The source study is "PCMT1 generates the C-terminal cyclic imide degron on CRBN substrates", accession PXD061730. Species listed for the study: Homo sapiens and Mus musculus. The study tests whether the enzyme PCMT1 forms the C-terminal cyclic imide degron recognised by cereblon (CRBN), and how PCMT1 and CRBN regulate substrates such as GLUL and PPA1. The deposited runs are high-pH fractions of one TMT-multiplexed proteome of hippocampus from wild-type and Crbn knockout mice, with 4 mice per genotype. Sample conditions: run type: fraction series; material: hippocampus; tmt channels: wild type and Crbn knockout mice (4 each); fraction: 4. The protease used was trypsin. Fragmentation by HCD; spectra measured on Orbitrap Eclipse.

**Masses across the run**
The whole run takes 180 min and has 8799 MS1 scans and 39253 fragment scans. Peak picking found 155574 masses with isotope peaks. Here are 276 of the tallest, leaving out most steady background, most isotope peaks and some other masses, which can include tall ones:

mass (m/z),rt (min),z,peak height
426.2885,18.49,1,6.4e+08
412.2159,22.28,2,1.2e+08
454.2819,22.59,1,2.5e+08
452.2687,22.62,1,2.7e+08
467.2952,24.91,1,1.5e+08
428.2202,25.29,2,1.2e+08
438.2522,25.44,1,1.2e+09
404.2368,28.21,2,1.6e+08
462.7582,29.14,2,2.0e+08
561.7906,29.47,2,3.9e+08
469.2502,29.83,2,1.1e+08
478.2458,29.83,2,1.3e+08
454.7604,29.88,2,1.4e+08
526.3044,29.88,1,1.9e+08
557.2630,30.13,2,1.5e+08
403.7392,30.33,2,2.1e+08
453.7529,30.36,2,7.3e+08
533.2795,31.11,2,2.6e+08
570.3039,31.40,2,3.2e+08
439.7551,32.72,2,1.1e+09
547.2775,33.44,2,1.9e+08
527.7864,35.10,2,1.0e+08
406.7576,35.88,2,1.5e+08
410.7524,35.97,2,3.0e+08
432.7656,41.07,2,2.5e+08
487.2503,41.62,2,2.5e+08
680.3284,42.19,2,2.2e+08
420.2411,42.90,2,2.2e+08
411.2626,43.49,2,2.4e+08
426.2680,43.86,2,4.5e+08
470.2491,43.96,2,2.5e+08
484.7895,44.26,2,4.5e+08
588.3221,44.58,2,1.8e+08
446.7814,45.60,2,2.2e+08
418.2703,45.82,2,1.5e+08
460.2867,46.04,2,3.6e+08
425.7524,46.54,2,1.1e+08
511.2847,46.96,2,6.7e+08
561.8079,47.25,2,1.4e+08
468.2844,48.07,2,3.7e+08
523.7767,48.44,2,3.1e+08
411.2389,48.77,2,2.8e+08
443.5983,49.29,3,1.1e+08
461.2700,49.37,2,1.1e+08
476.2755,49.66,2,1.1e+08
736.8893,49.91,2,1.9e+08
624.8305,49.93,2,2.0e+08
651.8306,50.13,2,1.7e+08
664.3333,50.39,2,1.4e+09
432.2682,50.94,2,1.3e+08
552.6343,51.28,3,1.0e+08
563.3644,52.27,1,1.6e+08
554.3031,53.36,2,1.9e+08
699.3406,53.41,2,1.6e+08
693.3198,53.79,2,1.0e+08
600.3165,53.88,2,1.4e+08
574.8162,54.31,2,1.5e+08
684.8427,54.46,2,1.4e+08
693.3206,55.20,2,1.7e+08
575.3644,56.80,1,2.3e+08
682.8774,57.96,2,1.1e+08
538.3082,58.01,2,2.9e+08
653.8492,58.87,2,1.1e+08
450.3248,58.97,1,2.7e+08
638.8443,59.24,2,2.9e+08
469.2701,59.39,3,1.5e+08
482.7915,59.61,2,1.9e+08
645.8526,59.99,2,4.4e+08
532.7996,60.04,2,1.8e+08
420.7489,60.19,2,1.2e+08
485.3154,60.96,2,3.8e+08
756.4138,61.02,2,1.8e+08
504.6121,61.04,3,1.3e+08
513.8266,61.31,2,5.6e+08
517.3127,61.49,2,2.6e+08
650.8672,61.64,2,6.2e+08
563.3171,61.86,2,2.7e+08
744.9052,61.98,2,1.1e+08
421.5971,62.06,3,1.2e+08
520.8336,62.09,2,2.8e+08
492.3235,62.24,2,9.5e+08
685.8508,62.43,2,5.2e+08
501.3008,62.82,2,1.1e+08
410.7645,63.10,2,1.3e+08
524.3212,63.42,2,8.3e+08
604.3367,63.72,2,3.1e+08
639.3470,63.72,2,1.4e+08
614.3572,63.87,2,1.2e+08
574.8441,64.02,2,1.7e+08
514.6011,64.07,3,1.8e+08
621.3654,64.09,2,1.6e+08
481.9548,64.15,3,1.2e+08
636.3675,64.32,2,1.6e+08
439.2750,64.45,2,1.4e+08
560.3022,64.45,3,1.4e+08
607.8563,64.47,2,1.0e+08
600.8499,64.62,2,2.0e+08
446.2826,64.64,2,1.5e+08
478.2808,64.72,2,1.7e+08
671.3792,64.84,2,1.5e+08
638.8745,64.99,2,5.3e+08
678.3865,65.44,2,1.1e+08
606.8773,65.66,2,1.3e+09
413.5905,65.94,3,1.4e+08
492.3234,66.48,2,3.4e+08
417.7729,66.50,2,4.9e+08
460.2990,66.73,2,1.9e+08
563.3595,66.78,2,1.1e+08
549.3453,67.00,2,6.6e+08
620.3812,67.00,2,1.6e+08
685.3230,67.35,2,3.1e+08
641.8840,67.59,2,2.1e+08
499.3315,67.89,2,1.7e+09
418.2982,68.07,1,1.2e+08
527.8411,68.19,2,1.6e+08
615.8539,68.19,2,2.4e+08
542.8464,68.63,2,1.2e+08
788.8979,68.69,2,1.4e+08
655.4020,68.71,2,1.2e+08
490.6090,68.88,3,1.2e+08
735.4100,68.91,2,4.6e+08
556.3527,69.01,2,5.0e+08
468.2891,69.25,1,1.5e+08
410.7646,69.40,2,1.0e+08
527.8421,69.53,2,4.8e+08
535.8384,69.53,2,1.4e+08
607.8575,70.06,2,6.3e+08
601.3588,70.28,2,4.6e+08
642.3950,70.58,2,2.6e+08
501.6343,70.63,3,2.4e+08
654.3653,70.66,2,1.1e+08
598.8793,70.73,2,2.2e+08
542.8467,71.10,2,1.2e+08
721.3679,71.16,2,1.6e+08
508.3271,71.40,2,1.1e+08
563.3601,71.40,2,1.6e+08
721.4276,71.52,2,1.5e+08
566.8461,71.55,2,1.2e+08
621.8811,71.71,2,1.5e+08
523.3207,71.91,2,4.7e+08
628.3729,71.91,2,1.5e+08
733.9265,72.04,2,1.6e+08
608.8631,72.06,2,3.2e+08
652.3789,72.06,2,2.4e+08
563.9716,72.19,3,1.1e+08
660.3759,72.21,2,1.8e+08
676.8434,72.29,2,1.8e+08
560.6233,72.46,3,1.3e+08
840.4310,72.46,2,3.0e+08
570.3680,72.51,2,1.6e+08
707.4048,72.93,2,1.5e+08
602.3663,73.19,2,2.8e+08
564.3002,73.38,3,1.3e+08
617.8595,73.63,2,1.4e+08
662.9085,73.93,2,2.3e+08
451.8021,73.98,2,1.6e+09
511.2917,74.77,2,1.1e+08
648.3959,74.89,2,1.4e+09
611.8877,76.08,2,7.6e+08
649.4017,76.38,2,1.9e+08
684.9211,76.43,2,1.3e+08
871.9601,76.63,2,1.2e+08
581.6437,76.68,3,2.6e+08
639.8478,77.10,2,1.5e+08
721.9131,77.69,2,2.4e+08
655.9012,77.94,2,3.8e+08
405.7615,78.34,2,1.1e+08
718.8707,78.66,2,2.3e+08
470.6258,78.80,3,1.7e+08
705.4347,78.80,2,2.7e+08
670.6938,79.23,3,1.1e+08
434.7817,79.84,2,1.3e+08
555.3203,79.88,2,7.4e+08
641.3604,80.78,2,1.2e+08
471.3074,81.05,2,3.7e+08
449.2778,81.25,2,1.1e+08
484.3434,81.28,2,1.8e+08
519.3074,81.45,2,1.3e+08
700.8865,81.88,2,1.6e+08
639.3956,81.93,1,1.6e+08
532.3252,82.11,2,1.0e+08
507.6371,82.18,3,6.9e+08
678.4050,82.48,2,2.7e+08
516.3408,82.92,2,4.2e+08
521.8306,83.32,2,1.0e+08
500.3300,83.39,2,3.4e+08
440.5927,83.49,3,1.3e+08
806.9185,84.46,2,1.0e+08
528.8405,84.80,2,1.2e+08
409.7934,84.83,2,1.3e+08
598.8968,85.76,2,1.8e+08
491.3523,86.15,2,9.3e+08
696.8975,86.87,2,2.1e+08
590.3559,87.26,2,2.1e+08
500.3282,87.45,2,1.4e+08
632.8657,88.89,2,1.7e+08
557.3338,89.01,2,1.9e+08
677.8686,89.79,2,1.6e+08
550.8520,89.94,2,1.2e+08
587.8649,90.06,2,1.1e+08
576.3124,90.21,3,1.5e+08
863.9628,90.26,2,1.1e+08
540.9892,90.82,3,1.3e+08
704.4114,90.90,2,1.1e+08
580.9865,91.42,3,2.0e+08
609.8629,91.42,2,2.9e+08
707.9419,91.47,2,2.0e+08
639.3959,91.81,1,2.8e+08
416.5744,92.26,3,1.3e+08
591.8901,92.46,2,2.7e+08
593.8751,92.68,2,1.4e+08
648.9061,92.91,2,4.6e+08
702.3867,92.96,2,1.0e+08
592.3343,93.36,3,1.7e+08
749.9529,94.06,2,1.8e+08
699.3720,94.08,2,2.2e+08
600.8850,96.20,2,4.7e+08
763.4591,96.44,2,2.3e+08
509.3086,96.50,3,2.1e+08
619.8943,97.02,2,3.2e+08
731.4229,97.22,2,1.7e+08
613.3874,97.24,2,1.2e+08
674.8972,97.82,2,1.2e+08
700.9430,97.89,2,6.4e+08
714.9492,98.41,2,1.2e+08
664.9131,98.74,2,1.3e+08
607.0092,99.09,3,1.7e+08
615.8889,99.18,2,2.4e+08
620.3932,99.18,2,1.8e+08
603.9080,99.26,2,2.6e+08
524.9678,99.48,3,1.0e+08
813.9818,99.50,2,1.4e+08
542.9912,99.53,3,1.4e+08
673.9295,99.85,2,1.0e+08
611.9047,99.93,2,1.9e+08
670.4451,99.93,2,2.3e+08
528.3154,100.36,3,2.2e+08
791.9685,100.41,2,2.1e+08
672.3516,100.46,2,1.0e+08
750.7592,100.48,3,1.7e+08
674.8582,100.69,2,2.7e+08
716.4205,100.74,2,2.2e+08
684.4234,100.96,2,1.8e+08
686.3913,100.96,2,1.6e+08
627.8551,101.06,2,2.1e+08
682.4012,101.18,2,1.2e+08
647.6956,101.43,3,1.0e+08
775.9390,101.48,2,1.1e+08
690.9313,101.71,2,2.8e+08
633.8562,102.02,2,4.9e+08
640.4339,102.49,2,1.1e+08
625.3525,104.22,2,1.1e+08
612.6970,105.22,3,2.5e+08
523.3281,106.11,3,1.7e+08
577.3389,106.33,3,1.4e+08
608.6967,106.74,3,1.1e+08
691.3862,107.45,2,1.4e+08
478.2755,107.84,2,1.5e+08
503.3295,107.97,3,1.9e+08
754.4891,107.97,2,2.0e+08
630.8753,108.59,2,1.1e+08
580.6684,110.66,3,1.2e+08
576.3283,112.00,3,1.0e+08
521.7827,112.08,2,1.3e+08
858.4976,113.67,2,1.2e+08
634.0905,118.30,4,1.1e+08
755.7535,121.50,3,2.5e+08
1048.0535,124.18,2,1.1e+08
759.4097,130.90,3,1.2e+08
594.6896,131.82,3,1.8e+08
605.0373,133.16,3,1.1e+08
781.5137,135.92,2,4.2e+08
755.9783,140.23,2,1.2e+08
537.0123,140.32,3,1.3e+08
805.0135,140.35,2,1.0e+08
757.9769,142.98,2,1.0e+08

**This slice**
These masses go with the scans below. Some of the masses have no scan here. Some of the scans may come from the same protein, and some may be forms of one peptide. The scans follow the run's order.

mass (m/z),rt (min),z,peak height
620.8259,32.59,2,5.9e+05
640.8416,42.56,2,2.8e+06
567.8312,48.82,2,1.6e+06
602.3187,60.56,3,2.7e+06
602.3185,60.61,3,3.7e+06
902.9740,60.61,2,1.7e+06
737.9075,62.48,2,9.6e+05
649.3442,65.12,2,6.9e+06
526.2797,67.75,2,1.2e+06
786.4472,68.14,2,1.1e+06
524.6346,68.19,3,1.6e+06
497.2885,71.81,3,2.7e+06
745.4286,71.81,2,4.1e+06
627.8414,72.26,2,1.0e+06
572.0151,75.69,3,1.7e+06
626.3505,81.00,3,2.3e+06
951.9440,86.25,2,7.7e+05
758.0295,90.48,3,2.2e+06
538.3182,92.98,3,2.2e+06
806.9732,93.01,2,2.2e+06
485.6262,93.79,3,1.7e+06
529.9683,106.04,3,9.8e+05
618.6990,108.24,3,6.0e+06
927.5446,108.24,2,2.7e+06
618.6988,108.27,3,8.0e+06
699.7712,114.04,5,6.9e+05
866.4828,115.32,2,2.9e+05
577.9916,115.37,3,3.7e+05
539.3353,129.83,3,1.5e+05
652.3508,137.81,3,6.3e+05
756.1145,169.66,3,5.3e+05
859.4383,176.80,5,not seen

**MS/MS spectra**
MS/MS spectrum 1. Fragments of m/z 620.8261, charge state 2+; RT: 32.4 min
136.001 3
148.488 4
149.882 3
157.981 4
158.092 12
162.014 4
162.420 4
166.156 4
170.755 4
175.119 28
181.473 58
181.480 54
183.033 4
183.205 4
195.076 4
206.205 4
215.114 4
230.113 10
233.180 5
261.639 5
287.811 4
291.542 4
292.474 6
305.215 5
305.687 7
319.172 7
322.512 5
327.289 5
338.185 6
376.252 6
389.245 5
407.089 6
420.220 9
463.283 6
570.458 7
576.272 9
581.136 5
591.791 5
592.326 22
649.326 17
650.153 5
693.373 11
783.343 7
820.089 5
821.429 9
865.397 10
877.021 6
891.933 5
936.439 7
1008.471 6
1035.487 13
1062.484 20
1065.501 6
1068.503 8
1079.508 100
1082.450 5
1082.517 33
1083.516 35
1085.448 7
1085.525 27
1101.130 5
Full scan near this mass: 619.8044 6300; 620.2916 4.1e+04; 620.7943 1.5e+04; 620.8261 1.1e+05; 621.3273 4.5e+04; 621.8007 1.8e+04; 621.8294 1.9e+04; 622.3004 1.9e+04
Putative IDs:
1. [TMTpro]-ASETQTSGR	99%
Protein: Actin-related protein 5 (Actr5, Q80US4)
Peak labels: y_1-NH3+ 158.092, y_1+ 175.119, y_2-NH3+ 215.114, tag ion 305.215, y_3+ 319.172, b_1+ 376.252, y_4+ 420.220, b_2+ 463.283, b_3+ 592.326, y_6+ 649.326, b_4+ 693.373, b_5+ 821.429, y_8+ 865.397

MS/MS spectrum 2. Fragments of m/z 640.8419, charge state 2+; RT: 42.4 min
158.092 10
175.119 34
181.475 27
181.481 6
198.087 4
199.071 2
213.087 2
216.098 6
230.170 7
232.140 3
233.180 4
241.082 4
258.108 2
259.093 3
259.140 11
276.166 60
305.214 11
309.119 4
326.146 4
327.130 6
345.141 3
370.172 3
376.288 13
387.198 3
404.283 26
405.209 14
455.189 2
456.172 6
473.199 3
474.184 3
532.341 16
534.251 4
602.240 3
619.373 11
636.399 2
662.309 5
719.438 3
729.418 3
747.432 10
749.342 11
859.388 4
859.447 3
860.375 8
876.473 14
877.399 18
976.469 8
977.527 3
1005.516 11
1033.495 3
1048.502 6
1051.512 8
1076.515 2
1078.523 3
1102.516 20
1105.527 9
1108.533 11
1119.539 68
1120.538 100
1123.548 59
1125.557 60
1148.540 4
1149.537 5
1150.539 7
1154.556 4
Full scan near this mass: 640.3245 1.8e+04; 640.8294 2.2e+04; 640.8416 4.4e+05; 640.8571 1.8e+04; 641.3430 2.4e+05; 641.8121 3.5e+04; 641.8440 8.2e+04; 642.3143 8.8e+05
Putative IDs:
1. [TMTpro]-VQSQEETR	99%
Protein: Zinc finger CCCH domain-containing protein 18 (Zc3h18, Q0P678)
Peak labels: y_1-NH3+ 158.092, y_1+ 175.119, y_2-NH3+ 259.140, y_2+ 276.166, tag ion 305.214, int. SQE-H2O 327.130, int. SQE 345.141, a_1+ 376.288, y_3-H2O+ 387.198, b_1+ 404.283, y_3+ 405.209, int. QSQE 473.199, int. SQEE 474.184, b_2+ 532.341, y_4+ 534.251, b_3+ 619.373, y_5+ 662.309, a_4+ 719.438, b_4-H2O+ 729.418, b_4+ 747.432, y_6+ 749.342, y_7-H2O+ 859.388, b_5-NH3+ 859.447, y_7-NH3+ 860.375, b_5+ 876.473, y_7+ 877.399, a_6+ 977.527, b_6+ 1005.516

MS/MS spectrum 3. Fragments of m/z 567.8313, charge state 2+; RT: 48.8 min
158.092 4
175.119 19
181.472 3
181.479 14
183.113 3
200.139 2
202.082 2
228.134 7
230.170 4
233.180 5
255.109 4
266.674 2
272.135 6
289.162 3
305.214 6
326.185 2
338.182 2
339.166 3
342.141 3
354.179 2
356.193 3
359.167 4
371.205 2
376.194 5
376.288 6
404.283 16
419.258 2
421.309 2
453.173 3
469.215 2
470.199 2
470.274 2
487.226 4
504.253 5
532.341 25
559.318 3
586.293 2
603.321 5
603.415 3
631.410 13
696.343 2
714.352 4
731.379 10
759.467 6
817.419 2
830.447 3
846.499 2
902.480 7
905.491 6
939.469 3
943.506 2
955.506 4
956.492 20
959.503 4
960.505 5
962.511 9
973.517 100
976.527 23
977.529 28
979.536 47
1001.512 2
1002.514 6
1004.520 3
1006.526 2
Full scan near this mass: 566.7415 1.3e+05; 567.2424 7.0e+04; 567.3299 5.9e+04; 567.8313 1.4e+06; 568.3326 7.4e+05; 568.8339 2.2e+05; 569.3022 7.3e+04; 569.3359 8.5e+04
Putative IDs:
1. [TMTpro]-VQVQSNR	99%
Protein: Microtubule-actin cross-linking factor 1, isoforms 1/2/3/4 (Macf1, Q9QXZ0)
Peak labels: y_1-NH3+ 158.092, y_1+ 175.119, y_2-NH3+ 272.135, y_2+ 289.162, tag ion 305.214, int. QVQ 356.193, y_3-NH3+ 359.167, y_3+ 376.194, a_1+ 376.288, b_1+ 404.283, y_4-NH3+ 487.226, y_4+ 504.253, b_2+ 532.341, prec-NH3++ 559.318, y_5-NH3+ 586.293, y_5+ 603.321, a_3+ 603.415, b_3+ 631.410, y_6-NH3+ 714.352, y_6+ 731.379, b_4+ 759.467, b_5+ 846.499

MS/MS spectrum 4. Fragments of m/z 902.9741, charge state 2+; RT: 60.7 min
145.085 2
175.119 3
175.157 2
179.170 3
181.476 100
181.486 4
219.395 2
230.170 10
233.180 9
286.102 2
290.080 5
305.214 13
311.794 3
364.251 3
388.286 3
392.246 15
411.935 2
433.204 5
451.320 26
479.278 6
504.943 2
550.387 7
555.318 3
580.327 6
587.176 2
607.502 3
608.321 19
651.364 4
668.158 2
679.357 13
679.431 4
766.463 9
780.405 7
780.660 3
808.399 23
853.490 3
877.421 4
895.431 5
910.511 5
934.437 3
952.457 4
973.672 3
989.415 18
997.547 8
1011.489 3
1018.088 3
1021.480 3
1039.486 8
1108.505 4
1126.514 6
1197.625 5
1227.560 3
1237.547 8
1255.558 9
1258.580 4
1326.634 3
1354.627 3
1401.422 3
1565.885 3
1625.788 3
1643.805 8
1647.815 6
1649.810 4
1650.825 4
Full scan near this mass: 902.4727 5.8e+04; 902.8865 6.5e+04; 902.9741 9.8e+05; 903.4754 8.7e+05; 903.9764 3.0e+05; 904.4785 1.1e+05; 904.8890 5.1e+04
Putative IDs:
1. [TMTpro]-SSEAESGSSEVK[TMTpro]	99%
Protein: Small ribosomal subunit protein mS22 (Mrps22, Q9CXW2)
Peak labels: tag ion 305.214, a_1+ 364.251, b_1+ 392.246, y_1+ 451.320, b_2+ 479.278, y_2+ 550.387, a_3+ 580.327, b_3+ 608.321, a_4+ 651.364, b_4+ 679.357, y_3+ 679.431, y_4+ 766.463, a_5+ 780.405, b_5+ 808.399, y_5+ 853.490, b_6-H2O+ 877.421, b_6+ 895.431, y_6+ 910.511, b_7-H2O+ 934.437, b_7+ 952.457, y_7+ 997.547, a_8+ 1011.489, b_8-H2O+ 1021.480, b_8+ 1039.486, b_9-H2O+ 1108.505, b_9+ 1126.514, y_9+ 1197.625, a_10+ 1227.560, b_10-H2O+ 1237.547, b_10+ 1255.558, a_11+ 1326.634, b_11+ 1354.627

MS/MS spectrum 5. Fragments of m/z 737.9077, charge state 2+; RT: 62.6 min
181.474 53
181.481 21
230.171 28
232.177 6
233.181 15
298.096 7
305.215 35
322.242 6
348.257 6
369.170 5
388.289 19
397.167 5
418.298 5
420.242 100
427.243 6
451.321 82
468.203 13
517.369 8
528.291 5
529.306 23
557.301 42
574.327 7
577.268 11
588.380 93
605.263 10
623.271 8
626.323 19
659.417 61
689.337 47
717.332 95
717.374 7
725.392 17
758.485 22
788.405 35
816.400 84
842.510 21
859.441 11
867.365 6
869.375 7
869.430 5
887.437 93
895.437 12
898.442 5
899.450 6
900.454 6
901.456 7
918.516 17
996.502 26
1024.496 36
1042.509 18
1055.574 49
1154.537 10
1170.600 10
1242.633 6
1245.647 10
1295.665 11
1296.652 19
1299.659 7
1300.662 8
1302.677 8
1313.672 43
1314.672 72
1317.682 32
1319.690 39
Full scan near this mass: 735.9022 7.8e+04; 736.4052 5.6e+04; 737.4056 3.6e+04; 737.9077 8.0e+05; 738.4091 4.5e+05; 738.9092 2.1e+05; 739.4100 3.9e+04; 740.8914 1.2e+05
Putative IDs:
1. [TMTpro]-DHC[Carbamidomethyl]VAHK[TMTpro]	99%
Protein: Cytochrome b-c1 complex subunit 6, mitochondrial (Uqcrh, P99028) (or a close relative)
Peak labels: int. HC[Carbamidomethyl] 298.096, tag ion 305.215, int. HC[Carbamidomethyl]V 397.167, b_1+ 420.242, y_1+ 451.321, int. HC[Carbamidomethyl]VA 468.203, y_6++ 528.291, a_2+ 529.306, b_2+ 557.301, y_2+ 588.380, y_3+ 659.417, a_3+ 689.337, b_3+ 717.332, y_4+ 758.485, a_4+ 788.405, b_4+ 816.400, a_5+ 859.441, b_5-H2O+ 869.430, b_5+ 887.437, y_5+ 918.516, a_6+ 996.502, b_6+ 1024.496, y_6+ 1055.574

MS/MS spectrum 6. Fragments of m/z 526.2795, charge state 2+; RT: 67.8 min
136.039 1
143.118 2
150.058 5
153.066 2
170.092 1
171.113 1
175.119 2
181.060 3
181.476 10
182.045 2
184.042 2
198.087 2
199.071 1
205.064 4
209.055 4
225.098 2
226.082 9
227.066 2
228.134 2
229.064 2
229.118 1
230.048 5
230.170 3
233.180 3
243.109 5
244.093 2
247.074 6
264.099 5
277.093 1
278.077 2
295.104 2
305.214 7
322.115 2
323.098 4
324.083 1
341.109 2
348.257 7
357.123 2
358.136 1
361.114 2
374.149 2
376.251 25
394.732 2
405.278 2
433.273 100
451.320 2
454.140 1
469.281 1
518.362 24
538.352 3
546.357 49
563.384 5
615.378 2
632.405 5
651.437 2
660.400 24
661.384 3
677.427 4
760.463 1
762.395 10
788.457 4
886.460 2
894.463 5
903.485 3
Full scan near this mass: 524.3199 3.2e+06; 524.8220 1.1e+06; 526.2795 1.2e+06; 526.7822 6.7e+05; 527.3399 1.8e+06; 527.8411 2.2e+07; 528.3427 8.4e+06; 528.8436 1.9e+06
Putative IDs:
1. [TMTpro]-AGLNQNM	90%
2. [TMTpro]-AGINQNM	5%
I/L variants: identical fragment masses.
Protein: Microtubule-actin cross-linking factor 1, isoforms 1/2/3/4 (Macf1, Q9QXZ0)
Peak labels for the first candidate: int. GL-CO 143.118, y_1+ 150.058, int. GL 171.113, int. LN 228.134, int. NQ 243.109, y_2-NH3+ 247.074, y_2+ 264.099, tag ion 305.214, a_1+ 348.257, y_3-H2O+ 374.149, b_1+ 376.251, a_2+ 405.278, b_2+ 433.273, a_3+ 518.362, b_3+ 546.357, a_4+ 632.405, b_4+ 660.400, a_5+ 760.463, b_5+ 788.457

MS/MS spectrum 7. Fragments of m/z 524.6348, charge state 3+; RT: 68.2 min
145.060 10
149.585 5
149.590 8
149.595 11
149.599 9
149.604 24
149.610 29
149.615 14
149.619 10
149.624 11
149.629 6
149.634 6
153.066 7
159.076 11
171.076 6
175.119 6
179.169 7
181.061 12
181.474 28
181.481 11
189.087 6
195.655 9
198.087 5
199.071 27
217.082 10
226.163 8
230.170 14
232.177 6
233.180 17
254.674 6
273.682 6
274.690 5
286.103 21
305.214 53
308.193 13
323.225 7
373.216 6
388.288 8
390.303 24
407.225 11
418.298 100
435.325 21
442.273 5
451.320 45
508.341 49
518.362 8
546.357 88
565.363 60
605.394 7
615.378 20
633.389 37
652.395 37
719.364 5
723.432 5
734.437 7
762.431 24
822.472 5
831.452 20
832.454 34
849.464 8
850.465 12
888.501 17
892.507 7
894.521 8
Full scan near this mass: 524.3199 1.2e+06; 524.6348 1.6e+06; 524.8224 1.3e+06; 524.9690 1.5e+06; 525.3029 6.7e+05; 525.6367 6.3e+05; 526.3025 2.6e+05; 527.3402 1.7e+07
Putative IDs:
1. [TMTpro]-LQSESASGGK[TMTpro]	99%
Protein: Exosome RNA helicase MTR4 (Mtrex, Q9CZU3)
Peak labels: int. SG 145.060, int. SA 159.076, int. SE-CO 189.087, int. SE-H2O 199.071, int. SE 217.082, y_1++ 226.163, y_2++ 254.674, tag ion 305.214, a_1+ 390.303, b_1+ 418.298, y_1+ 451.320, y_2+ 508.341, a_2+ 518.362, b_2+ 546.357, y_3+ 565.363, a_3+ 605.394, b_3-H2O+ 615.378, b_3+ 633.389, y_4+ 652.395, y_5+ 723.432, a_4+ 734.437, b_4+ 762.431, b_5-H2O+ 831.452, b_5+ 849.464

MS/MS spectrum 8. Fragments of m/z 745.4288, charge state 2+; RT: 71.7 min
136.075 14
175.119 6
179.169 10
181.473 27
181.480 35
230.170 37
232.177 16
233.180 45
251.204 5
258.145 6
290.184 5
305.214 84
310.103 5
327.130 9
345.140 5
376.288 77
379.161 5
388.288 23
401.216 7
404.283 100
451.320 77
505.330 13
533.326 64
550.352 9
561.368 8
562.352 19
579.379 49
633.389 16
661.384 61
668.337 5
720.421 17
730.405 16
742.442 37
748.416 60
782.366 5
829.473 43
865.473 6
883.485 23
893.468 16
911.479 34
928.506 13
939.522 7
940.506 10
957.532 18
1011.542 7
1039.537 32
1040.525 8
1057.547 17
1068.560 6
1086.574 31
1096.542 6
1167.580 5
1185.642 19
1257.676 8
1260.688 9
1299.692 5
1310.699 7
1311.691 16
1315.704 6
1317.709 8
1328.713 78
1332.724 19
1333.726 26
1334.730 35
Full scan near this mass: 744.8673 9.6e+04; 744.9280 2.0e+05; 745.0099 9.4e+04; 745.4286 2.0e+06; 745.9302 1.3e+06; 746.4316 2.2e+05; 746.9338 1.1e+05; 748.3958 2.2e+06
Putative IDs:
1. [TMTpro]-VEQSYQK[TMTpro]	99%
Protein: Microtubule-actin cross-linking factor 1, isoforms 1/2/3/4 (Macf1, Q9QXZ0)
Peak labels: imm Y 136.075, tag ion 305.214, int. EQS-H2O 327.130, int. EQS 345.140, a_1+ 376.288, int. QSY 379.161, b_1+ 404.283, y_1+ 451.320, a_2+ 505.330, b_2+ 533.326, y_2-H2O+ 561.368, y_2-NH3+ 562.352, y_2+ 579.379, a_3+ 633.389, b_3+ 661.384, a_4+ 720.421, b_4-H2O+ 730.405, y_3+ 742.442, b_4+ 748.416, y_4+ 829.473, a_5+ 883.485, b_5-H2O+ 893.468, b_5+ 911.479, y_5-H2O+ 939.522, y_5-NH3+ 940.506, y_5+ 957.532, a_6+ 1011.542, b_6+ 1039.537, y_6-H2O+ 1068.560, y_6+ 1086.574

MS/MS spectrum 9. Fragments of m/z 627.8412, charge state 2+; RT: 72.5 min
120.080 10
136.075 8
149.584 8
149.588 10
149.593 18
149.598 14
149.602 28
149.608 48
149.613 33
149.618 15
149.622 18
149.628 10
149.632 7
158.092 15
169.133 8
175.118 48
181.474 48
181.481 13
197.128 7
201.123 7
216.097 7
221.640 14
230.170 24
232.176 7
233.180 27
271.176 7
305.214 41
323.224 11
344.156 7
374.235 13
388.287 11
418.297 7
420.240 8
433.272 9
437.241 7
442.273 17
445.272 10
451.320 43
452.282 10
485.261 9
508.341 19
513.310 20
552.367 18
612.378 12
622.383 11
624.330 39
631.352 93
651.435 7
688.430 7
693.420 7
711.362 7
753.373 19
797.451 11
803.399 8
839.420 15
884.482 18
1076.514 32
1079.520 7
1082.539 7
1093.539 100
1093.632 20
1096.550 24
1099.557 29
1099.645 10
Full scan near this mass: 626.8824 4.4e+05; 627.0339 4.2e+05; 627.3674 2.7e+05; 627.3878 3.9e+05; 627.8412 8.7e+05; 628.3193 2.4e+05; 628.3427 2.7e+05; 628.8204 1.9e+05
Putative IDs:
1. [TMTpro]-FGDSQQLR	99%
Protein: Microtubule-actin cross-linking factor 1, isoforms 1/2/3/4 (Macf1, Q9QXZ0) (or a close relative)
Peak labels: imm F 120.080, y_1-NH3+ 158.092, y_1+ 175.118, y_2-NH3+ 271.176, tag ion 305.214, int. SQQ 344.156, b_1+ 452.282, b_3+ 624.330, y_5+ 631.352, b_4+ 711.362, y_7+ 803.399, b_5+ 839.420

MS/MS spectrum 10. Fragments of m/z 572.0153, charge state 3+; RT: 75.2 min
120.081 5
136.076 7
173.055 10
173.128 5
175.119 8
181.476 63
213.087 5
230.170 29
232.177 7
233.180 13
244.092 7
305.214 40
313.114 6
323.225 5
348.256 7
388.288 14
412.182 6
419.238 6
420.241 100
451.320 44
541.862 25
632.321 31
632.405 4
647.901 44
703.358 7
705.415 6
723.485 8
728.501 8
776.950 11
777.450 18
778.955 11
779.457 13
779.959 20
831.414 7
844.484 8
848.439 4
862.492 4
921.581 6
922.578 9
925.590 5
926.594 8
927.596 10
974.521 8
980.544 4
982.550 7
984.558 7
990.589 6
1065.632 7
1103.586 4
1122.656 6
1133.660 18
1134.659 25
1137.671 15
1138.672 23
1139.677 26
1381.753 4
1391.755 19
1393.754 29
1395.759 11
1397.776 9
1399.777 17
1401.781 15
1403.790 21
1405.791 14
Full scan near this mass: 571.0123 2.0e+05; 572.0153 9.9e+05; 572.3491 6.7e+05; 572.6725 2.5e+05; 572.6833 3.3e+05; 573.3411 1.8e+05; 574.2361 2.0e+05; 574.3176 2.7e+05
Putative IDs:
1. [TMTpro]-DPDAQK[TMTpro]K[TMTpro]	98%
Protein: Complexin-2 (Cplx2, P84086)
Peak labels: tag ion 305.214, int. PDAQ 412.182, b_1+ 420.241, y_1+ 451.320, y_4++ 541.862, b_3+ 632.321, int. AQK[TMTpro] 632.405, y_6++ 647.901, b_4+ 703.358, b_5+ 831.414, int. PDAQK[TMTpro] 844.484

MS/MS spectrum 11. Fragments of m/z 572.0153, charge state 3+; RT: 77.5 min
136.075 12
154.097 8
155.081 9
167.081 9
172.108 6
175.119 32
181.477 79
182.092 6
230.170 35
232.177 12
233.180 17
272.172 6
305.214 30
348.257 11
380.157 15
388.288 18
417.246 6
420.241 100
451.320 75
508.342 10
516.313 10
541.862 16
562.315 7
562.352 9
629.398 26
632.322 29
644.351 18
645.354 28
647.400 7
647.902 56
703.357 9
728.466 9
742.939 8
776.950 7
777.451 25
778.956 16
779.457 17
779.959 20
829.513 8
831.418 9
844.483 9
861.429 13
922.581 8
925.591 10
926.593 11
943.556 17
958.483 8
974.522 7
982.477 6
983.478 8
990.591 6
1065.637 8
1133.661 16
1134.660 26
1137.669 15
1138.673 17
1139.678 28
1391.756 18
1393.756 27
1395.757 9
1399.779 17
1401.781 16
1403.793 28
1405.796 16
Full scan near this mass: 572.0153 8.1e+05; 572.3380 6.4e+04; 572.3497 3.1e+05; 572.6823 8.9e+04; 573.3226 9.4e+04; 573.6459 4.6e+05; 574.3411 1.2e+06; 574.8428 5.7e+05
Same precursor as scan 10, but 2 min later. Recurring here: that scan's b_1+, b_3+, b_4+, b_5+, y_1+, y_4++ and y_6++.
Putative IDs:
1. [TMTpro]-DPDAQK[TMTpro]K[TMTpro]	95%
Protein: Complexin-2 (Cplx2, P84086)
Peak labels: tag ion 305.214, b_1+ 420.241, y_1+ 451.320, y_4++ 541.862, b_3+ 632.322, y_6++ 647.902, b_4+ 703.357, b_5+ 831.418, int. PDAQK[TMTpro] 844.483

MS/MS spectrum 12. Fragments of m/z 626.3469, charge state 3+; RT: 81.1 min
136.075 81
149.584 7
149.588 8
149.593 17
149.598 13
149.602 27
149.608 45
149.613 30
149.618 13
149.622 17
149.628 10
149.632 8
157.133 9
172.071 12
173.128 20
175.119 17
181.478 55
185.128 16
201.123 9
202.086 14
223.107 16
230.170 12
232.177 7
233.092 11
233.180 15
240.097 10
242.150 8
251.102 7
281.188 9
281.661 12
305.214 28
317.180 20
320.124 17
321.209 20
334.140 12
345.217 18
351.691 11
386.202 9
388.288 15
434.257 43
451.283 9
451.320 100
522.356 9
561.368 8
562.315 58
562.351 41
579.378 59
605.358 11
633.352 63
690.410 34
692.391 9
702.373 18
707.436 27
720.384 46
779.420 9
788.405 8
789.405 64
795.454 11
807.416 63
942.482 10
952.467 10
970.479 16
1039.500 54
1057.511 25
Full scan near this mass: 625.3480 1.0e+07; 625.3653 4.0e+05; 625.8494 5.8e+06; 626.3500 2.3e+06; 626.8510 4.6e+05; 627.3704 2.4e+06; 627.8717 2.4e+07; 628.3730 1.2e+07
Putative IDs:
1. [TMTpro]-EQASSYSLQQK[TMTpro]	99%
Protein: Mitochondrial potassium channel (Ccdc51, Q3URS9)
Peak labels: imm Y 136.075, int. SL-CO 173.128, int. SL 201.123, int. SY-CO 223.107, int. SY-H2O 233.092, int. LQ 242.150, int. SY 251.102, tag ion 305.214, b_1+ 434.257, y_1+ 451.320, y_2-H2O+ 561.368, b_2+ 562.315, y_2-NH3+ 562.351, y_2+ 579.378, a_3+ 605.358, b_3+ 633.352, y_3-NH3+ 690.410, a_4+ 692.391, b_4-H2O+ 702.373, y_3+ 707.436, b_4+ 720.384, a_5+ 779.420, b_5-H2O+ 789.405, b_5+ 807.416, a_6+ 942.482, b_6-H2O+ 952.467, b_6+ 970.479, b_7-H2O+ 1039.500, b_7+ 1057.511

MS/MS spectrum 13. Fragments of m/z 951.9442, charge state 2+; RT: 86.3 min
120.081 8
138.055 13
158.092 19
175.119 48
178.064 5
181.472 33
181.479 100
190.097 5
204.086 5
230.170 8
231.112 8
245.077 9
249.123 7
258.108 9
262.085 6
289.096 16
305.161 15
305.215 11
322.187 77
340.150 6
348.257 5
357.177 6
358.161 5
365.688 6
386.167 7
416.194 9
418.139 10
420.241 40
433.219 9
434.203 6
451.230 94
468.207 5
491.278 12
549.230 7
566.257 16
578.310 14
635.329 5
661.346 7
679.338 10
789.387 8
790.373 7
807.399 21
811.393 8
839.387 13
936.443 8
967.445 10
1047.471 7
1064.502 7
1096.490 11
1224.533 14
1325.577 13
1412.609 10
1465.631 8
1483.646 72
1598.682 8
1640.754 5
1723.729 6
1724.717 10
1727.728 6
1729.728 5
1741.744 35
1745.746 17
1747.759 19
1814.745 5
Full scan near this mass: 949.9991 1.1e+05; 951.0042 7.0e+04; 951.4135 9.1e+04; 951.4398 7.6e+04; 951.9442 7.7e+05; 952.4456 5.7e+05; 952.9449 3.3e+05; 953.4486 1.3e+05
Putative IDs:
1. [TMTpro]-DASTC[Carbamidomethyl]QEQLDEFR	99%
Protein: Microtubule-actin cross-linking factor 1, isoforms 1/2/3/4 (Macf1, Q9QXZ0)
Peak labels: imm F 120.081, y_1-NH3+ 158.092, y_1+ 175.119, int. DE 245.077, int. QE 258.108, int. TC[Carbamidomethyl] 262.085, int. C[Carbamidomethyl]Q 289.096, y_2-NH3+ 305.161, tag ion 305.215, y_2+ 322.187, int. LDE-H2O 340.150, int. QLD 357.177, int. LDE 358.161, int. QEQ 386.167, int. C[Carbamidomethyl]QE 418.139, b_1+ 420.241, y_3-H2O+ 433.219, y_3-NH3+ 434.203, y_3+ 451.230, b_2+ 491.278, y_4-NH3+ 549.230, y_4+ 566.257, b_3+ 578.310, b_4-H2O+ 661.346, y_5+ 679.338, y_6-H2O+ 789.387, y_6-NH3+ 790.373, y_6+ 807.399, a_5+ 811.393, b_5+ 839.387, y_7+ 936.443, b_6+ 967.445, y_8-NH3+ 1047.471, y_8+ 1064.502, b_7+ 1096.490, y_10+ 1325.577, y_11+ 1412.609, y_12-H2O+ 1465.631, y_12+ 1483.646

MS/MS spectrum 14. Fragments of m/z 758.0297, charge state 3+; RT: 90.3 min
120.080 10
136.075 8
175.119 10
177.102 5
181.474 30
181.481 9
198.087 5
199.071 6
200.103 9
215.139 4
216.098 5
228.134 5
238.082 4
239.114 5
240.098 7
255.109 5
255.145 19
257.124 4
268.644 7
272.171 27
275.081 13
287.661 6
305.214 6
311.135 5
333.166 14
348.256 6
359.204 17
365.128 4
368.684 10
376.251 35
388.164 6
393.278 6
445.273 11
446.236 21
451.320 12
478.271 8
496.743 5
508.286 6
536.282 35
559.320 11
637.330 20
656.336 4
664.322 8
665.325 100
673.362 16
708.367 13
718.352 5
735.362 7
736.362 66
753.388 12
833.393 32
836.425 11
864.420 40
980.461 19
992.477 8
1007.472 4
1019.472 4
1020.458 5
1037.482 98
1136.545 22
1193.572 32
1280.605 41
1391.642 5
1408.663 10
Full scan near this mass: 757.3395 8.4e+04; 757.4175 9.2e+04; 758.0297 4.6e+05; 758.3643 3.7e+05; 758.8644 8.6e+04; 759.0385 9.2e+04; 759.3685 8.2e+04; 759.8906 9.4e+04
Putative IDs:
1. [TMTpro]-AC[Carbamidomethyl]EAQQSGVGFC[Carbamidomethyl]NLSSPR	99%
Protein: Sodium- and chloride-dependent glycine transporter 2 (Slc6a5, Q761V0)
Peak labels: imm F 120.080, y_1+ 175.119, int. QS-H2O 198.087, int. AQ 200.103, int. QS 216.098, int. NL 228.134, y_2-NH3+ 255.145, int. QQ 257.124, y_2+ 272.171, int. C[Carbamidomethyl]N 275.081, tag ion 305.214, a_1+ 348.256, y_3+ 359.204, int. GFC[Carbamidomethyl] 365.128, b_1+ 376.251, int. C[Carbamidomethyl]NL 388.164, y_4+ 446.236, a_2+ 508.286, b_2+ 536.282, y_5+ 559.320, a_3+ 637.330, y_6-NH3+ 656.336, b_3+ 665.325, y_6+ 673.362, a_4+ 708.367, b_4-H2O+ 718.352, b_4+ 736.362, y_7+ 833.393, a_5+ 836.425, b_5+ 864.420, y_8+ 980.461, b_6+ 992.477, y_9-H2O+ 1019.472, y_9-NH3+ 1020.458, y_9+ 1037.482, prec++ 1136.545, y_11+ 1193.572, y_12+ 1280.605, y_13-NH3+ 1391.642, y_13+ 1408.663

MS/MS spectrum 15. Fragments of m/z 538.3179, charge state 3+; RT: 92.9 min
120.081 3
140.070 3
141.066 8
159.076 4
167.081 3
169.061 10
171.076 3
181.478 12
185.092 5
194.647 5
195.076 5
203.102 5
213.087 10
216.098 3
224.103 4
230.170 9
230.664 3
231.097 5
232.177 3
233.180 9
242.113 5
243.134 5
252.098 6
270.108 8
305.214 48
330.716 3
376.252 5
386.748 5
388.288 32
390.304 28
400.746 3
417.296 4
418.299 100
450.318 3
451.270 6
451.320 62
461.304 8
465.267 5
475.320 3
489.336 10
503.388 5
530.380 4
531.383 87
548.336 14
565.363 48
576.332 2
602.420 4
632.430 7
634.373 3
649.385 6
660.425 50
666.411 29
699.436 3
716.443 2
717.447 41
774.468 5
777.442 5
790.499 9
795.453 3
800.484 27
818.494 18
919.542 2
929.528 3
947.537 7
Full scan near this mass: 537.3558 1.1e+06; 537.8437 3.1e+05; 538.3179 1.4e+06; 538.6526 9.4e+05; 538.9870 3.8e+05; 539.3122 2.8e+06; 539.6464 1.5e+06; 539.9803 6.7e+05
Putative IDs:
1. [TMTpro]-ILEGTETNK[TMTpro]	99%
Protein: Small ribosomal subunit protein mS22 (Mrps22, Q9CXW2)
Peak labels: int. GT-H2O 141.066, int. GT 159.076, int. TE-CO 203.102, int. TE-H2O 213.087, int. TN 216.098, int. TE 231.097, int. LE 243.134, tag ion 305.214, a_1+ 390.304, b_1+ 418.299, y_1+ 451.320, a_2+ 503.388, b_2+ 531.383, y_2-NH3+ 548.336, y_2+ 565.363, a_3+ 632.430, y_3-NH3+ 649.385, b_3+ 660.425, y_3+ 666.411, b_4-H2O+ 699.436, b_4+ 717.447, y_4-H2O+ 777.442, a_5+ 790.499, y_4+ 795.453, b_5-H2O+ 800.484, b_5+ 818.494, a_6+ 919.542, b_6-H2O+ 929.528, b_6+ 947.537

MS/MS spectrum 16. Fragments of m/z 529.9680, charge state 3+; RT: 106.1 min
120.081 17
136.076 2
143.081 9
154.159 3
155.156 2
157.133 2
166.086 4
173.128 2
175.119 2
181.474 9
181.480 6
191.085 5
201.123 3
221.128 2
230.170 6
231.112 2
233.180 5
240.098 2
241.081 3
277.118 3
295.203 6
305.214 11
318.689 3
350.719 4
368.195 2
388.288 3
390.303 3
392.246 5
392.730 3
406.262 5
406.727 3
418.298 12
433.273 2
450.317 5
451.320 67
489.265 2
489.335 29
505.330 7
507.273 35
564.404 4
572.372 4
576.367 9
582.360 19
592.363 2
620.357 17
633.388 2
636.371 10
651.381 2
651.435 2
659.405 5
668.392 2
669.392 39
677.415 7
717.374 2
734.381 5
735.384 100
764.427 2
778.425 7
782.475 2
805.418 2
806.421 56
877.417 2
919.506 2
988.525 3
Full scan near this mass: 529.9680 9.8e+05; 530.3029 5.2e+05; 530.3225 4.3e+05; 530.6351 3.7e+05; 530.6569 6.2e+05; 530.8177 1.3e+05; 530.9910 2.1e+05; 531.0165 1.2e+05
Putative IDs:
1. [TMTpro]-SDLDAISMK[TMTpro]	99%
Protein: Microtubule-actin cross-linking factor 1, isoforms 1/2/3/4 (Macf1, Q9QXZ0)
Peak labels: int. IS-CO 173.128, int. IS 201.123, tag ion 305.214, b_1+ 392.246, y_1+ 451.320, b_2-H2O+ 489.265, b_2+ 507.273, y_2+ 582.360, a_3+ 592.363, b_3+ 620.357, y_3-H2O+ 651.381, y_3+ 669.392, b_4-H2O+ 717.374, b_4+ 735.384, a_5+ 778.425, y_4+ 782.475, b_5+ 806.421, b_6+ 919.506, b_7-H2O+ 988.525

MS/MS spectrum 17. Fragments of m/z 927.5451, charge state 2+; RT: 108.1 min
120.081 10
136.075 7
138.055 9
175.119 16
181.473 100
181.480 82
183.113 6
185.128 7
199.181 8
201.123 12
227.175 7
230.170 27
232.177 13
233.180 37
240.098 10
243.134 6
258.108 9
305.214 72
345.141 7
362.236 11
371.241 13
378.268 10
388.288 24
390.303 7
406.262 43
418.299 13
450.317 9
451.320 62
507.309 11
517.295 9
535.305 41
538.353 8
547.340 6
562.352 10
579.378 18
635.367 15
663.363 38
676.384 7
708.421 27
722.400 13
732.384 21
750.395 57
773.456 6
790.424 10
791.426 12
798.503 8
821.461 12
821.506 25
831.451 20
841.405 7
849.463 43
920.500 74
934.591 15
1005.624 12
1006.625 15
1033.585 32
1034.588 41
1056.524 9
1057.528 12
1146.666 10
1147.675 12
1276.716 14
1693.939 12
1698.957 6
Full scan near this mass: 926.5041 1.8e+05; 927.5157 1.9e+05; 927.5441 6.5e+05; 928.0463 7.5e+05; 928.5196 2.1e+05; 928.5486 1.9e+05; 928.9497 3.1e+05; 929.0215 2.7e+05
Putative IDs:
1. [TMTpro]-TEQSVALLEQK[TMTpro]	99%
Protein: Microtubule-actin cross-linking factor 1, isoforms 1/2/3/4 (Macf1, Q9QXZ0)
Peak labels: int. AL 185.128, int. LL-CO 199.181, int. LL 227.175, int. EQ-H2O 240.098, int. LE 243.134, int. EQ 258.108, tag ion 305.214, int. EQS 345.141, a_1+ 378.268, b_1+ 406.262, y_1+ 451.320, a_2+ 507.309, b_2-H2O+ 517.295, b_2+ 535.305, y_2-NH3+ 562.352, y_2+ 579.378, a_3+ 635.367, b_3+ 663.363, y_3+ 708.421, a_4+ 722.400, b_4-H2O+ 732.384, b_4+ 750.395, y_4+ 821.506, b_5-H2O+ 831.451, b_5+ 849.463, b_6+ 920.500, y_5+ 934.591, y_6+ 1005.624, b_7+ 1033.585, b_7+ isotope 1034.588, b_8+ 1146.666, b_8+ isotope 1147.675

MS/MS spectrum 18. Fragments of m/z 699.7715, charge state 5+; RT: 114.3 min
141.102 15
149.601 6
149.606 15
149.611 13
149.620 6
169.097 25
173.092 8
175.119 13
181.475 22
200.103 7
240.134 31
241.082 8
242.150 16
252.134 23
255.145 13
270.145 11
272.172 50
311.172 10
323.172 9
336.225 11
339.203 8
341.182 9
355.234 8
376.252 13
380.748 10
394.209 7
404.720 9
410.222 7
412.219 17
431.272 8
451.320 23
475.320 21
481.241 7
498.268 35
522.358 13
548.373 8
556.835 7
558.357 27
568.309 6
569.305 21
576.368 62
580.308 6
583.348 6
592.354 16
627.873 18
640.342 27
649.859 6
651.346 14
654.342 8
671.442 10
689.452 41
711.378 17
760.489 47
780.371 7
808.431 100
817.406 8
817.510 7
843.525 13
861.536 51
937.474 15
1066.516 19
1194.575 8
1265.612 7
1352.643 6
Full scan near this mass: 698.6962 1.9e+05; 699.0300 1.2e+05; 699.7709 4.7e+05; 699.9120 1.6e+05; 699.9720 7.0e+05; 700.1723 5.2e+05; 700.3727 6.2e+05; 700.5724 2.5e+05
Putative IDs:
1. [TMTpro]-AVTIATPATAAPAAVSAATTTSAQEEPAAAPEPR	99%
Protein: Serine/arginine repetitive matrix protein 1 (Srrm1, Q52KI8)
Peak labels: int. PA-CO 141.102, int. PA 169.097, int. AT 173.092, y_1+ 175.119, int. AQ 200.103, int. AAP 240.134, int. AAV 242.150, int. ATP-H2O 252.134, y_2-NH3+ 255.145, int. ATP 270.145, y_2+ 272.172, int. AAPA 311.172, int. PAAV 339.203, int. ATPA 341.182, b_1+ 376.252, y_8++ 404.720, int. PATAA 412.219, b_2+ 475.320, y_4-NH3+ 481.241, y_4+ 498.268, a_3+ 548.373, b_3-H2O+ 558.357, y_5+ 569.305, b_3+ 576.368, y_6+ 640.342, b_4-H2O+ 671.442, b_4+ 689.452, y_7+ 711.378, b_5+ 760.489, y_8+ 808.431, b_6-H2O+ 843.525, b_6+ 861.536, y_9+ 937.474, y_10+ 1066.516, y_11+ 1194.575, y_12+ 1265.612, y_13+ 1352.643

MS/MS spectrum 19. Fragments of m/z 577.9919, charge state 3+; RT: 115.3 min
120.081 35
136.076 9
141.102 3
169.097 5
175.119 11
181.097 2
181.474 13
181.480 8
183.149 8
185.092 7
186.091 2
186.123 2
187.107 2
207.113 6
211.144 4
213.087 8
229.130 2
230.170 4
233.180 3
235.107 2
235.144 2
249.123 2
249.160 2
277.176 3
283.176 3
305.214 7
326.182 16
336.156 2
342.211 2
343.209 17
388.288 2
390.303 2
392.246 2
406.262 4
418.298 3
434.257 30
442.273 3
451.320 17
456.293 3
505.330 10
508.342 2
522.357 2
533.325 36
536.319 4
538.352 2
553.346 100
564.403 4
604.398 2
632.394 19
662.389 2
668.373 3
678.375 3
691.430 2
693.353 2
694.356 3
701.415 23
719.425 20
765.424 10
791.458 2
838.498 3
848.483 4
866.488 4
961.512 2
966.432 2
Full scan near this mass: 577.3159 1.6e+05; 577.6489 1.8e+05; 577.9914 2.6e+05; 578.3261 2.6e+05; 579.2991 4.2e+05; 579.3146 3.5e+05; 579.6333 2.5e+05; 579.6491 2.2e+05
Putative IDs:
1. [TMTpro]-EVVSFTPDPLPAR	99%
Protein: Cytosolic endo-beta-N-acetylglucosaminidase (Engase, Q8BX80)
Peak labels: imm F 120.081, int. PA-CO 141.102, int. PA 169.097, y_1+ 175.119, int. PL-CO 183.149, int. PD-CO 185.092, int. VS 187.107, int. SF-CO 207.113, int. PL 211.144, int. PD 213.087, y_2-NH3+ 229.130, int. SF 235.107, int. FT 249.123, y_5++ 277.176, tag ion 305.214, y_3-NH3+ 326.182, int. SFT 336.156, y_3+ 343.209, a_1+ 406.262, b_1+ 434.257, y_4+ 456.293, a_2+ 505.330, b_2+ 533.325, y_5-NH3+ 536.319, y_5+ 553.346, a_3+ 604.398, b_3+ 632.394, y_6+ 668.373, a_4+ 691.430, b_4-H2O+ 701.415, b_4+ 719.425, y_7+ 765.424, a_5+ 838.498, b_5-H2O+ 848.483, b_5+ 866.488

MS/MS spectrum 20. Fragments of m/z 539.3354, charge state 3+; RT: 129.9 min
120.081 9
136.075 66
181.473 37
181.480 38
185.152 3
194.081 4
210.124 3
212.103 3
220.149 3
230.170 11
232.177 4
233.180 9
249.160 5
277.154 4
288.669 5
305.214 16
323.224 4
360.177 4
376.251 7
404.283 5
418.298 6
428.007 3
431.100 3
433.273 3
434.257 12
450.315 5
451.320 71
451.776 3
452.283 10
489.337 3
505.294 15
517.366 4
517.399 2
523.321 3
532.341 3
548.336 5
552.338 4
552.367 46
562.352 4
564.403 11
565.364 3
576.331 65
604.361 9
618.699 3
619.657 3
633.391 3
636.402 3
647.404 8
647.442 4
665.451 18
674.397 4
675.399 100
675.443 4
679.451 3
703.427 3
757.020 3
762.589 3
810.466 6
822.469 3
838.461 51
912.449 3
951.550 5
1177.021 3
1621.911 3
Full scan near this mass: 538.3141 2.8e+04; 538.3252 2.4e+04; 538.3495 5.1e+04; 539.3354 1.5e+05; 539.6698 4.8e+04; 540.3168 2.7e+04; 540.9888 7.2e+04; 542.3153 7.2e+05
Putative IDs:
1. [TMTpro]-EAAVYLLTK[TMTpro]	99%
Protein: Microtubule-actin cross-linking factor 1, isoforms 1/2/3/4 (Macf1, Q9QXZ0)
Peak labels: imm Y 136.075, int. YL-CO 249.160, int. YL 277.154, tag ion 305.214, b_1+ 434.257, y_1+ 451.320, b_2+ 505.294, a_3+ 548.336, y_2+ 552.367, b_3+ 576.331, a_4+ 647.404, y_3-H2O+ 647.442, y_3+ 665.451, b_4+ 675.399, a_5+ 810.466, b_5+ 838.461, b_6+ 951.550

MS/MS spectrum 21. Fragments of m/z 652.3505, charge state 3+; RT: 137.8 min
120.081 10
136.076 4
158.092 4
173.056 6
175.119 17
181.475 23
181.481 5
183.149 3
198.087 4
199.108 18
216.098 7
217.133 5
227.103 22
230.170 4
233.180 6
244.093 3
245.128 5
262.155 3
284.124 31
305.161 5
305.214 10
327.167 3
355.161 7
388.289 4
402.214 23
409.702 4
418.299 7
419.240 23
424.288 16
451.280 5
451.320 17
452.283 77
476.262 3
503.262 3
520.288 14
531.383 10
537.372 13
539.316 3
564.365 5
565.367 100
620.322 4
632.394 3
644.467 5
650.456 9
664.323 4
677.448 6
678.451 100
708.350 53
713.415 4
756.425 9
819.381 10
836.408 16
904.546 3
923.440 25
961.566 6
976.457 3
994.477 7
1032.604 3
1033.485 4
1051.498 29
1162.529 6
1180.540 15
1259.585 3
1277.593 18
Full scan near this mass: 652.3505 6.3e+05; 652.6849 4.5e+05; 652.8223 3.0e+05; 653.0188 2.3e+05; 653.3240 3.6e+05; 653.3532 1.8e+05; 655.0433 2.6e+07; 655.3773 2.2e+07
Putative IDs:
1. [TMTpro]-FILPEGASQGMTPFR	99%
Protein: Microtubule-actin cross-linking factor 1, isoforms 1/2/3/4 (Macf1, Q9QXZ0)
Peak labels: imm F 120.081, y_1-NH3+ 158.092, y_1+ 175.119, int. SQ-H2O 198.087, int. TP 199.108, int. SQ 216.098, int. PF-CO 217.133, int. PE 227.103, int. PF 245.128, int. PEG 284.124, y_2-NH3+ 305.161, tag ion 305.214, int. PEGA 355.161, y_3-NH3+ 402.214, y_7-H2O++ 409.702, y_3+ 419.240, a_1+ 424.288, b_1+ 452.283, y_4-NH3+ 503.262, y_4+ 520.288, a_2+ 537.372, b_2+ 565.367, a_3+ 650.456, b_3+ 678.451, y_6+ 708.350, y_7-NH3+ 819.381, y_7+ 836.408, b_5+ 904.546, y_8+ 923.440, b_6+ 961.566, y_9+ 994.477, b_7+ 1032.604, y_10-H2O+ 1033.485, y_10+ 1051.498, y_11-H2O+ 1162.529, y_11+ 1180.540, y_12-H2O+ 1259.585, y_12+ 1277.593

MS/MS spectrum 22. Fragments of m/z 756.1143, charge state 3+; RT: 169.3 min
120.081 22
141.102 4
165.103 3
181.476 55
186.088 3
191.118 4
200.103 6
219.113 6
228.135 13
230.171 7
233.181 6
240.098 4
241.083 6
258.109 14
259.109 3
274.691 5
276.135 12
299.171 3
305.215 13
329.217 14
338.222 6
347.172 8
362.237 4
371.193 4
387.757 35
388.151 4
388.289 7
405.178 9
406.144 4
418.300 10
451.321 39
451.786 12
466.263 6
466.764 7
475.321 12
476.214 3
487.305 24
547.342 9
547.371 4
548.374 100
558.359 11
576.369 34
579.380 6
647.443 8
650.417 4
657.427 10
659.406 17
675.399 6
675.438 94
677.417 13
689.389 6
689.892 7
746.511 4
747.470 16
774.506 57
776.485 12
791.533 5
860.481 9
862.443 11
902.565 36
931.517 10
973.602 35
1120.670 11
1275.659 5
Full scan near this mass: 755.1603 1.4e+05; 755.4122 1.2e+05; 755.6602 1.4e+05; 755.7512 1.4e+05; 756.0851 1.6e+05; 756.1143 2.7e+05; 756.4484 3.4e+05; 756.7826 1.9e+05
Putative IDs:
1. [TMTpro]-GLTVVQAFQELVEPK[TMTpro]	99%
Protein: Farnesyl pyrophosphate synthase (Fdps, Q920E5)
Peak labels: imm F 120.081, int. AF-CO 191.118, int. QA 200.103, int. AF 219.113, int. VQ 228.135, int. QE-H2O 240.098, int. QE 258.109, y_2++ 274.691, int. FQ 276.135, int. VQA 299.171, tag ion 305.215, int. QAF 347.172, b_1+ 362.237, int. QEL 371.193, int. FQE 405.178, y_1+ 451.321, b_2+ 475.321, int. AFQE 476.214, y_2+ 548.374, b_3-H2O+ 558.359, b_3+ 576.369, a_4+ 647.443, b_4-H2O+ 657.427, y_3-H2O+ 659.406, b_4+ 675.438, y_3+ 677.417, a_5+ 746.511, b_5+ 774.506, y_4+ 776.485, b_6+ 902.565, b_7+ 973.602, b_8+ 1120.670

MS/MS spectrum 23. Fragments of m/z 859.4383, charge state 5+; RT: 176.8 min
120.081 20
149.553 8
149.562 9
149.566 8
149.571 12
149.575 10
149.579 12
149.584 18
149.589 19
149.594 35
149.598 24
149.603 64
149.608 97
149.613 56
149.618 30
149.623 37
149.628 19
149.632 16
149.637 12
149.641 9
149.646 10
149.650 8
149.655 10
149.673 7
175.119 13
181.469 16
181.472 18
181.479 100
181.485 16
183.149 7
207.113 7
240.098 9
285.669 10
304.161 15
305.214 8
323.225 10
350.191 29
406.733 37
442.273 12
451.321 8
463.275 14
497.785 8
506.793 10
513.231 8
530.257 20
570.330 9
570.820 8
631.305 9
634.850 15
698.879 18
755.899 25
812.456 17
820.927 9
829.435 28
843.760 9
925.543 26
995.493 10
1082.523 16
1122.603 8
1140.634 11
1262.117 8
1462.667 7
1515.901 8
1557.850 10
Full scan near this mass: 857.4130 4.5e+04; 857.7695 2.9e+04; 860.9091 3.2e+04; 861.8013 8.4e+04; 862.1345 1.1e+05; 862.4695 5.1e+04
Putative IDs:
1. [TMTpro]-HQELLSQQQNFIVATQSVQSFLDQHSHNLTPEER	99%
Protein: Microtubule-actin cross-linking factor 1, isoforms 1/2/3/4 (Macf1, Q9QXZ0)
Peak labels: imm F 120.081, y_1+ 175.119, b_2++ 285.669, y_2+ 304.161, tag ion 305.214, b_3++ 350.191, b_4++ 406.733, b_1+ 442.273, b_5++ 463.275, b_6-H2O++ 497.785, b_6++ 506.793, y_4-NH3+ 513.231, y_4+ 530.257, b_2+ 570.330, b_7++ 570.820, y_5+ 631.305, b_8++ 634.850, b_9++ 698.879, b_10++ 755.899, b_4+ 812.456, b_11-NH3++ 820.927, b_11++ 829.435, b_5+ 925.543, y_8+ 995.493, y_9+ 1082.523, b_7+ 1140.634, y_22++ 1262.117, y_12+ 1462.667

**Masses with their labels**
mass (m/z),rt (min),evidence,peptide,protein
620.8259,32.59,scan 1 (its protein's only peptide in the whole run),[TMTpro]-ASETQTSGR,Actr5 (rests on one peptide)
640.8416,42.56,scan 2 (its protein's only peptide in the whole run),[TMTpro]-VQSQEETR,Zc3h18 (rests on one peptide)
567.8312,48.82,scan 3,[TMTpro]-VQVQSNR,Macf1
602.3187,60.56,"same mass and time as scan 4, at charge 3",[TMTpro]-SSEAESGSSEVK[TMTpro],Mrps22
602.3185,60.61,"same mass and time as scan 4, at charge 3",[TMTpro]-SSEAESGSSEVK[TMTpro],Mrps22
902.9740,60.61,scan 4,[TMTpro]-SSEAESGSSEVK[TMTpro],Mrps22
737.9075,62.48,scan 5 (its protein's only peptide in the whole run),[TMTpro]-DHC[Carbamidomethyl]VAHK[TMTpro],Uqcrh (or a close relative) (rests on one peptide)
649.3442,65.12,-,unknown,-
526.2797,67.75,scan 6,[TMTpro]-AGLNQNM,Macf1
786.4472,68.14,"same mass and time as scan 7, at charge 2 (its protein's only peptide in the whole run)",[TMTpro]-LQSESASGGK[TMTpro],Mtrex (rests on one peptide)
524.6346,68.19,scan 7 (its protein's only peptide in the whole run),[TMTpro]-LQSESASGGK[TMTpro],Mtrex (rests on one peptide)
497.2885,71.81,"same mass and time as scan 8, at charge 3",[TMTpro]-VEQSYQK[TMTpro],Macf1
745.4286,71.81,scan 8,[TMTpro]-VEQSYQK[TMTpro],Macf1
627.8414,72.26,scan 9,[TMTpro]-FGDSQQLR,Macf1 (or a close relative)
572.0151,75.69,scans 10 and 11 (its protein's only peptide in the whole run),[TMTpro]-DPDAQK[TMTpro]K[TMTpro],Cplx2 (rests on one peptide)
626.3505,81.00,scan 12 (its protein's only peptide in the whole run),[TMTpro]-EQASSYSLQQK[TMTpro],Ccdc51 (rests on one peptide)
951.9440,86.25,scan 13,[TMTpro]-DASTC[Carbamidomethyl]QEQLDEFR,Macf1
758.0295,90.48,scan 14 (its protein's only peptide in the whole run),[TMTpro]-AC[Carbamidomethyl]EAQQSGVGFC[Carbamidomethyl]NLSSPR,Slc6a5 (rests on one peptide)
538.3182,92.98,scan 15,[TMTpro]-ILEGTETNK[TMTpro],Mrps22
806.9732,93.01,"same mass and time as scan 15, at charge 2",[TMTpro]-ILEGTETNK[TMTpro],Mrps22
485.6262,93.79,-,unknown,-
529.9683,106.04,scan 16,[TMTpro]-SDLDAISMK[TMTpro],Macf1
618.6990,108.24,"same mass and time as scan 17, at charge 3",[TMTpro]-TEQSVALLEQK[TMTpro],Macf1
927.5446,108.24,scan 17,[TMTpro]-TEQSVALLEQK[TMTpro],Macf1
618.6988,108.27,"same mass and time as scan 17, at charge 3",[TMTpro]-TEQSVALLEQK[TMTpro],Macf1
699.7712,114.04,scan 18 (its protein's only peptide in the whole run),[TMTpro]-AVTIATPATAAPAAVSAATTTSAQEEPAAAPEPR,Srrm1 (rests on one peptide)
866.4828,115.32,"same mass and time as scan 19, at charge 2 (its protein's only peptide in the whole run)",[TMTpro]-EVVSFTPDPLPAR,Engase (rests on one peptide)
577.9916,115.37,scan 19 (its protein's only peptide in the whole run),[TMTpro]-EVVSFTPDPLPAR,Engase (rests on one peptide)
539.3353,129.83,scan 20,[TMTpro]-EAAVYLLTK[TMTpro],Macf1
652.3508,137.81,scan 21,[TMTpro]-FILPEGASQGMTPFR,Macf1
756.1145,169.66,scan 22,[TMTpro]-GLTVVQAFQELVEPK[TMTpro],Fdps
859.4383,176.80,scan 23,[TMTpro]-HQELLSQQQNFIVATQSVQSFLDQHSHNLTPEER,Macf1

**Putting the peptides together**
- Scans 3, 6, 8, 9, 13, 16, 17, 20, 21 and 23: 10 peptides of Microtubule-actin cross-linking factor 1, isoforms 1/2/3/4 (Macf1, Q9QXZ0). These scans cover residues 246-252, 936-942, 1106-1114, 2482-2490, 3778-3811, 4283-4295, 4949-4955, 6368-6378, 7117-7124 and 7168-7182 of its 7354 residues. 1 of the peptides could also come from a close relative.
- Scans 4 and 15: 2 peptides of Small ribosomal subunit protein mS22 (Mrps22, Q9CXW2). These scans cover residues 54-65 and 146-154 of its 359 residues.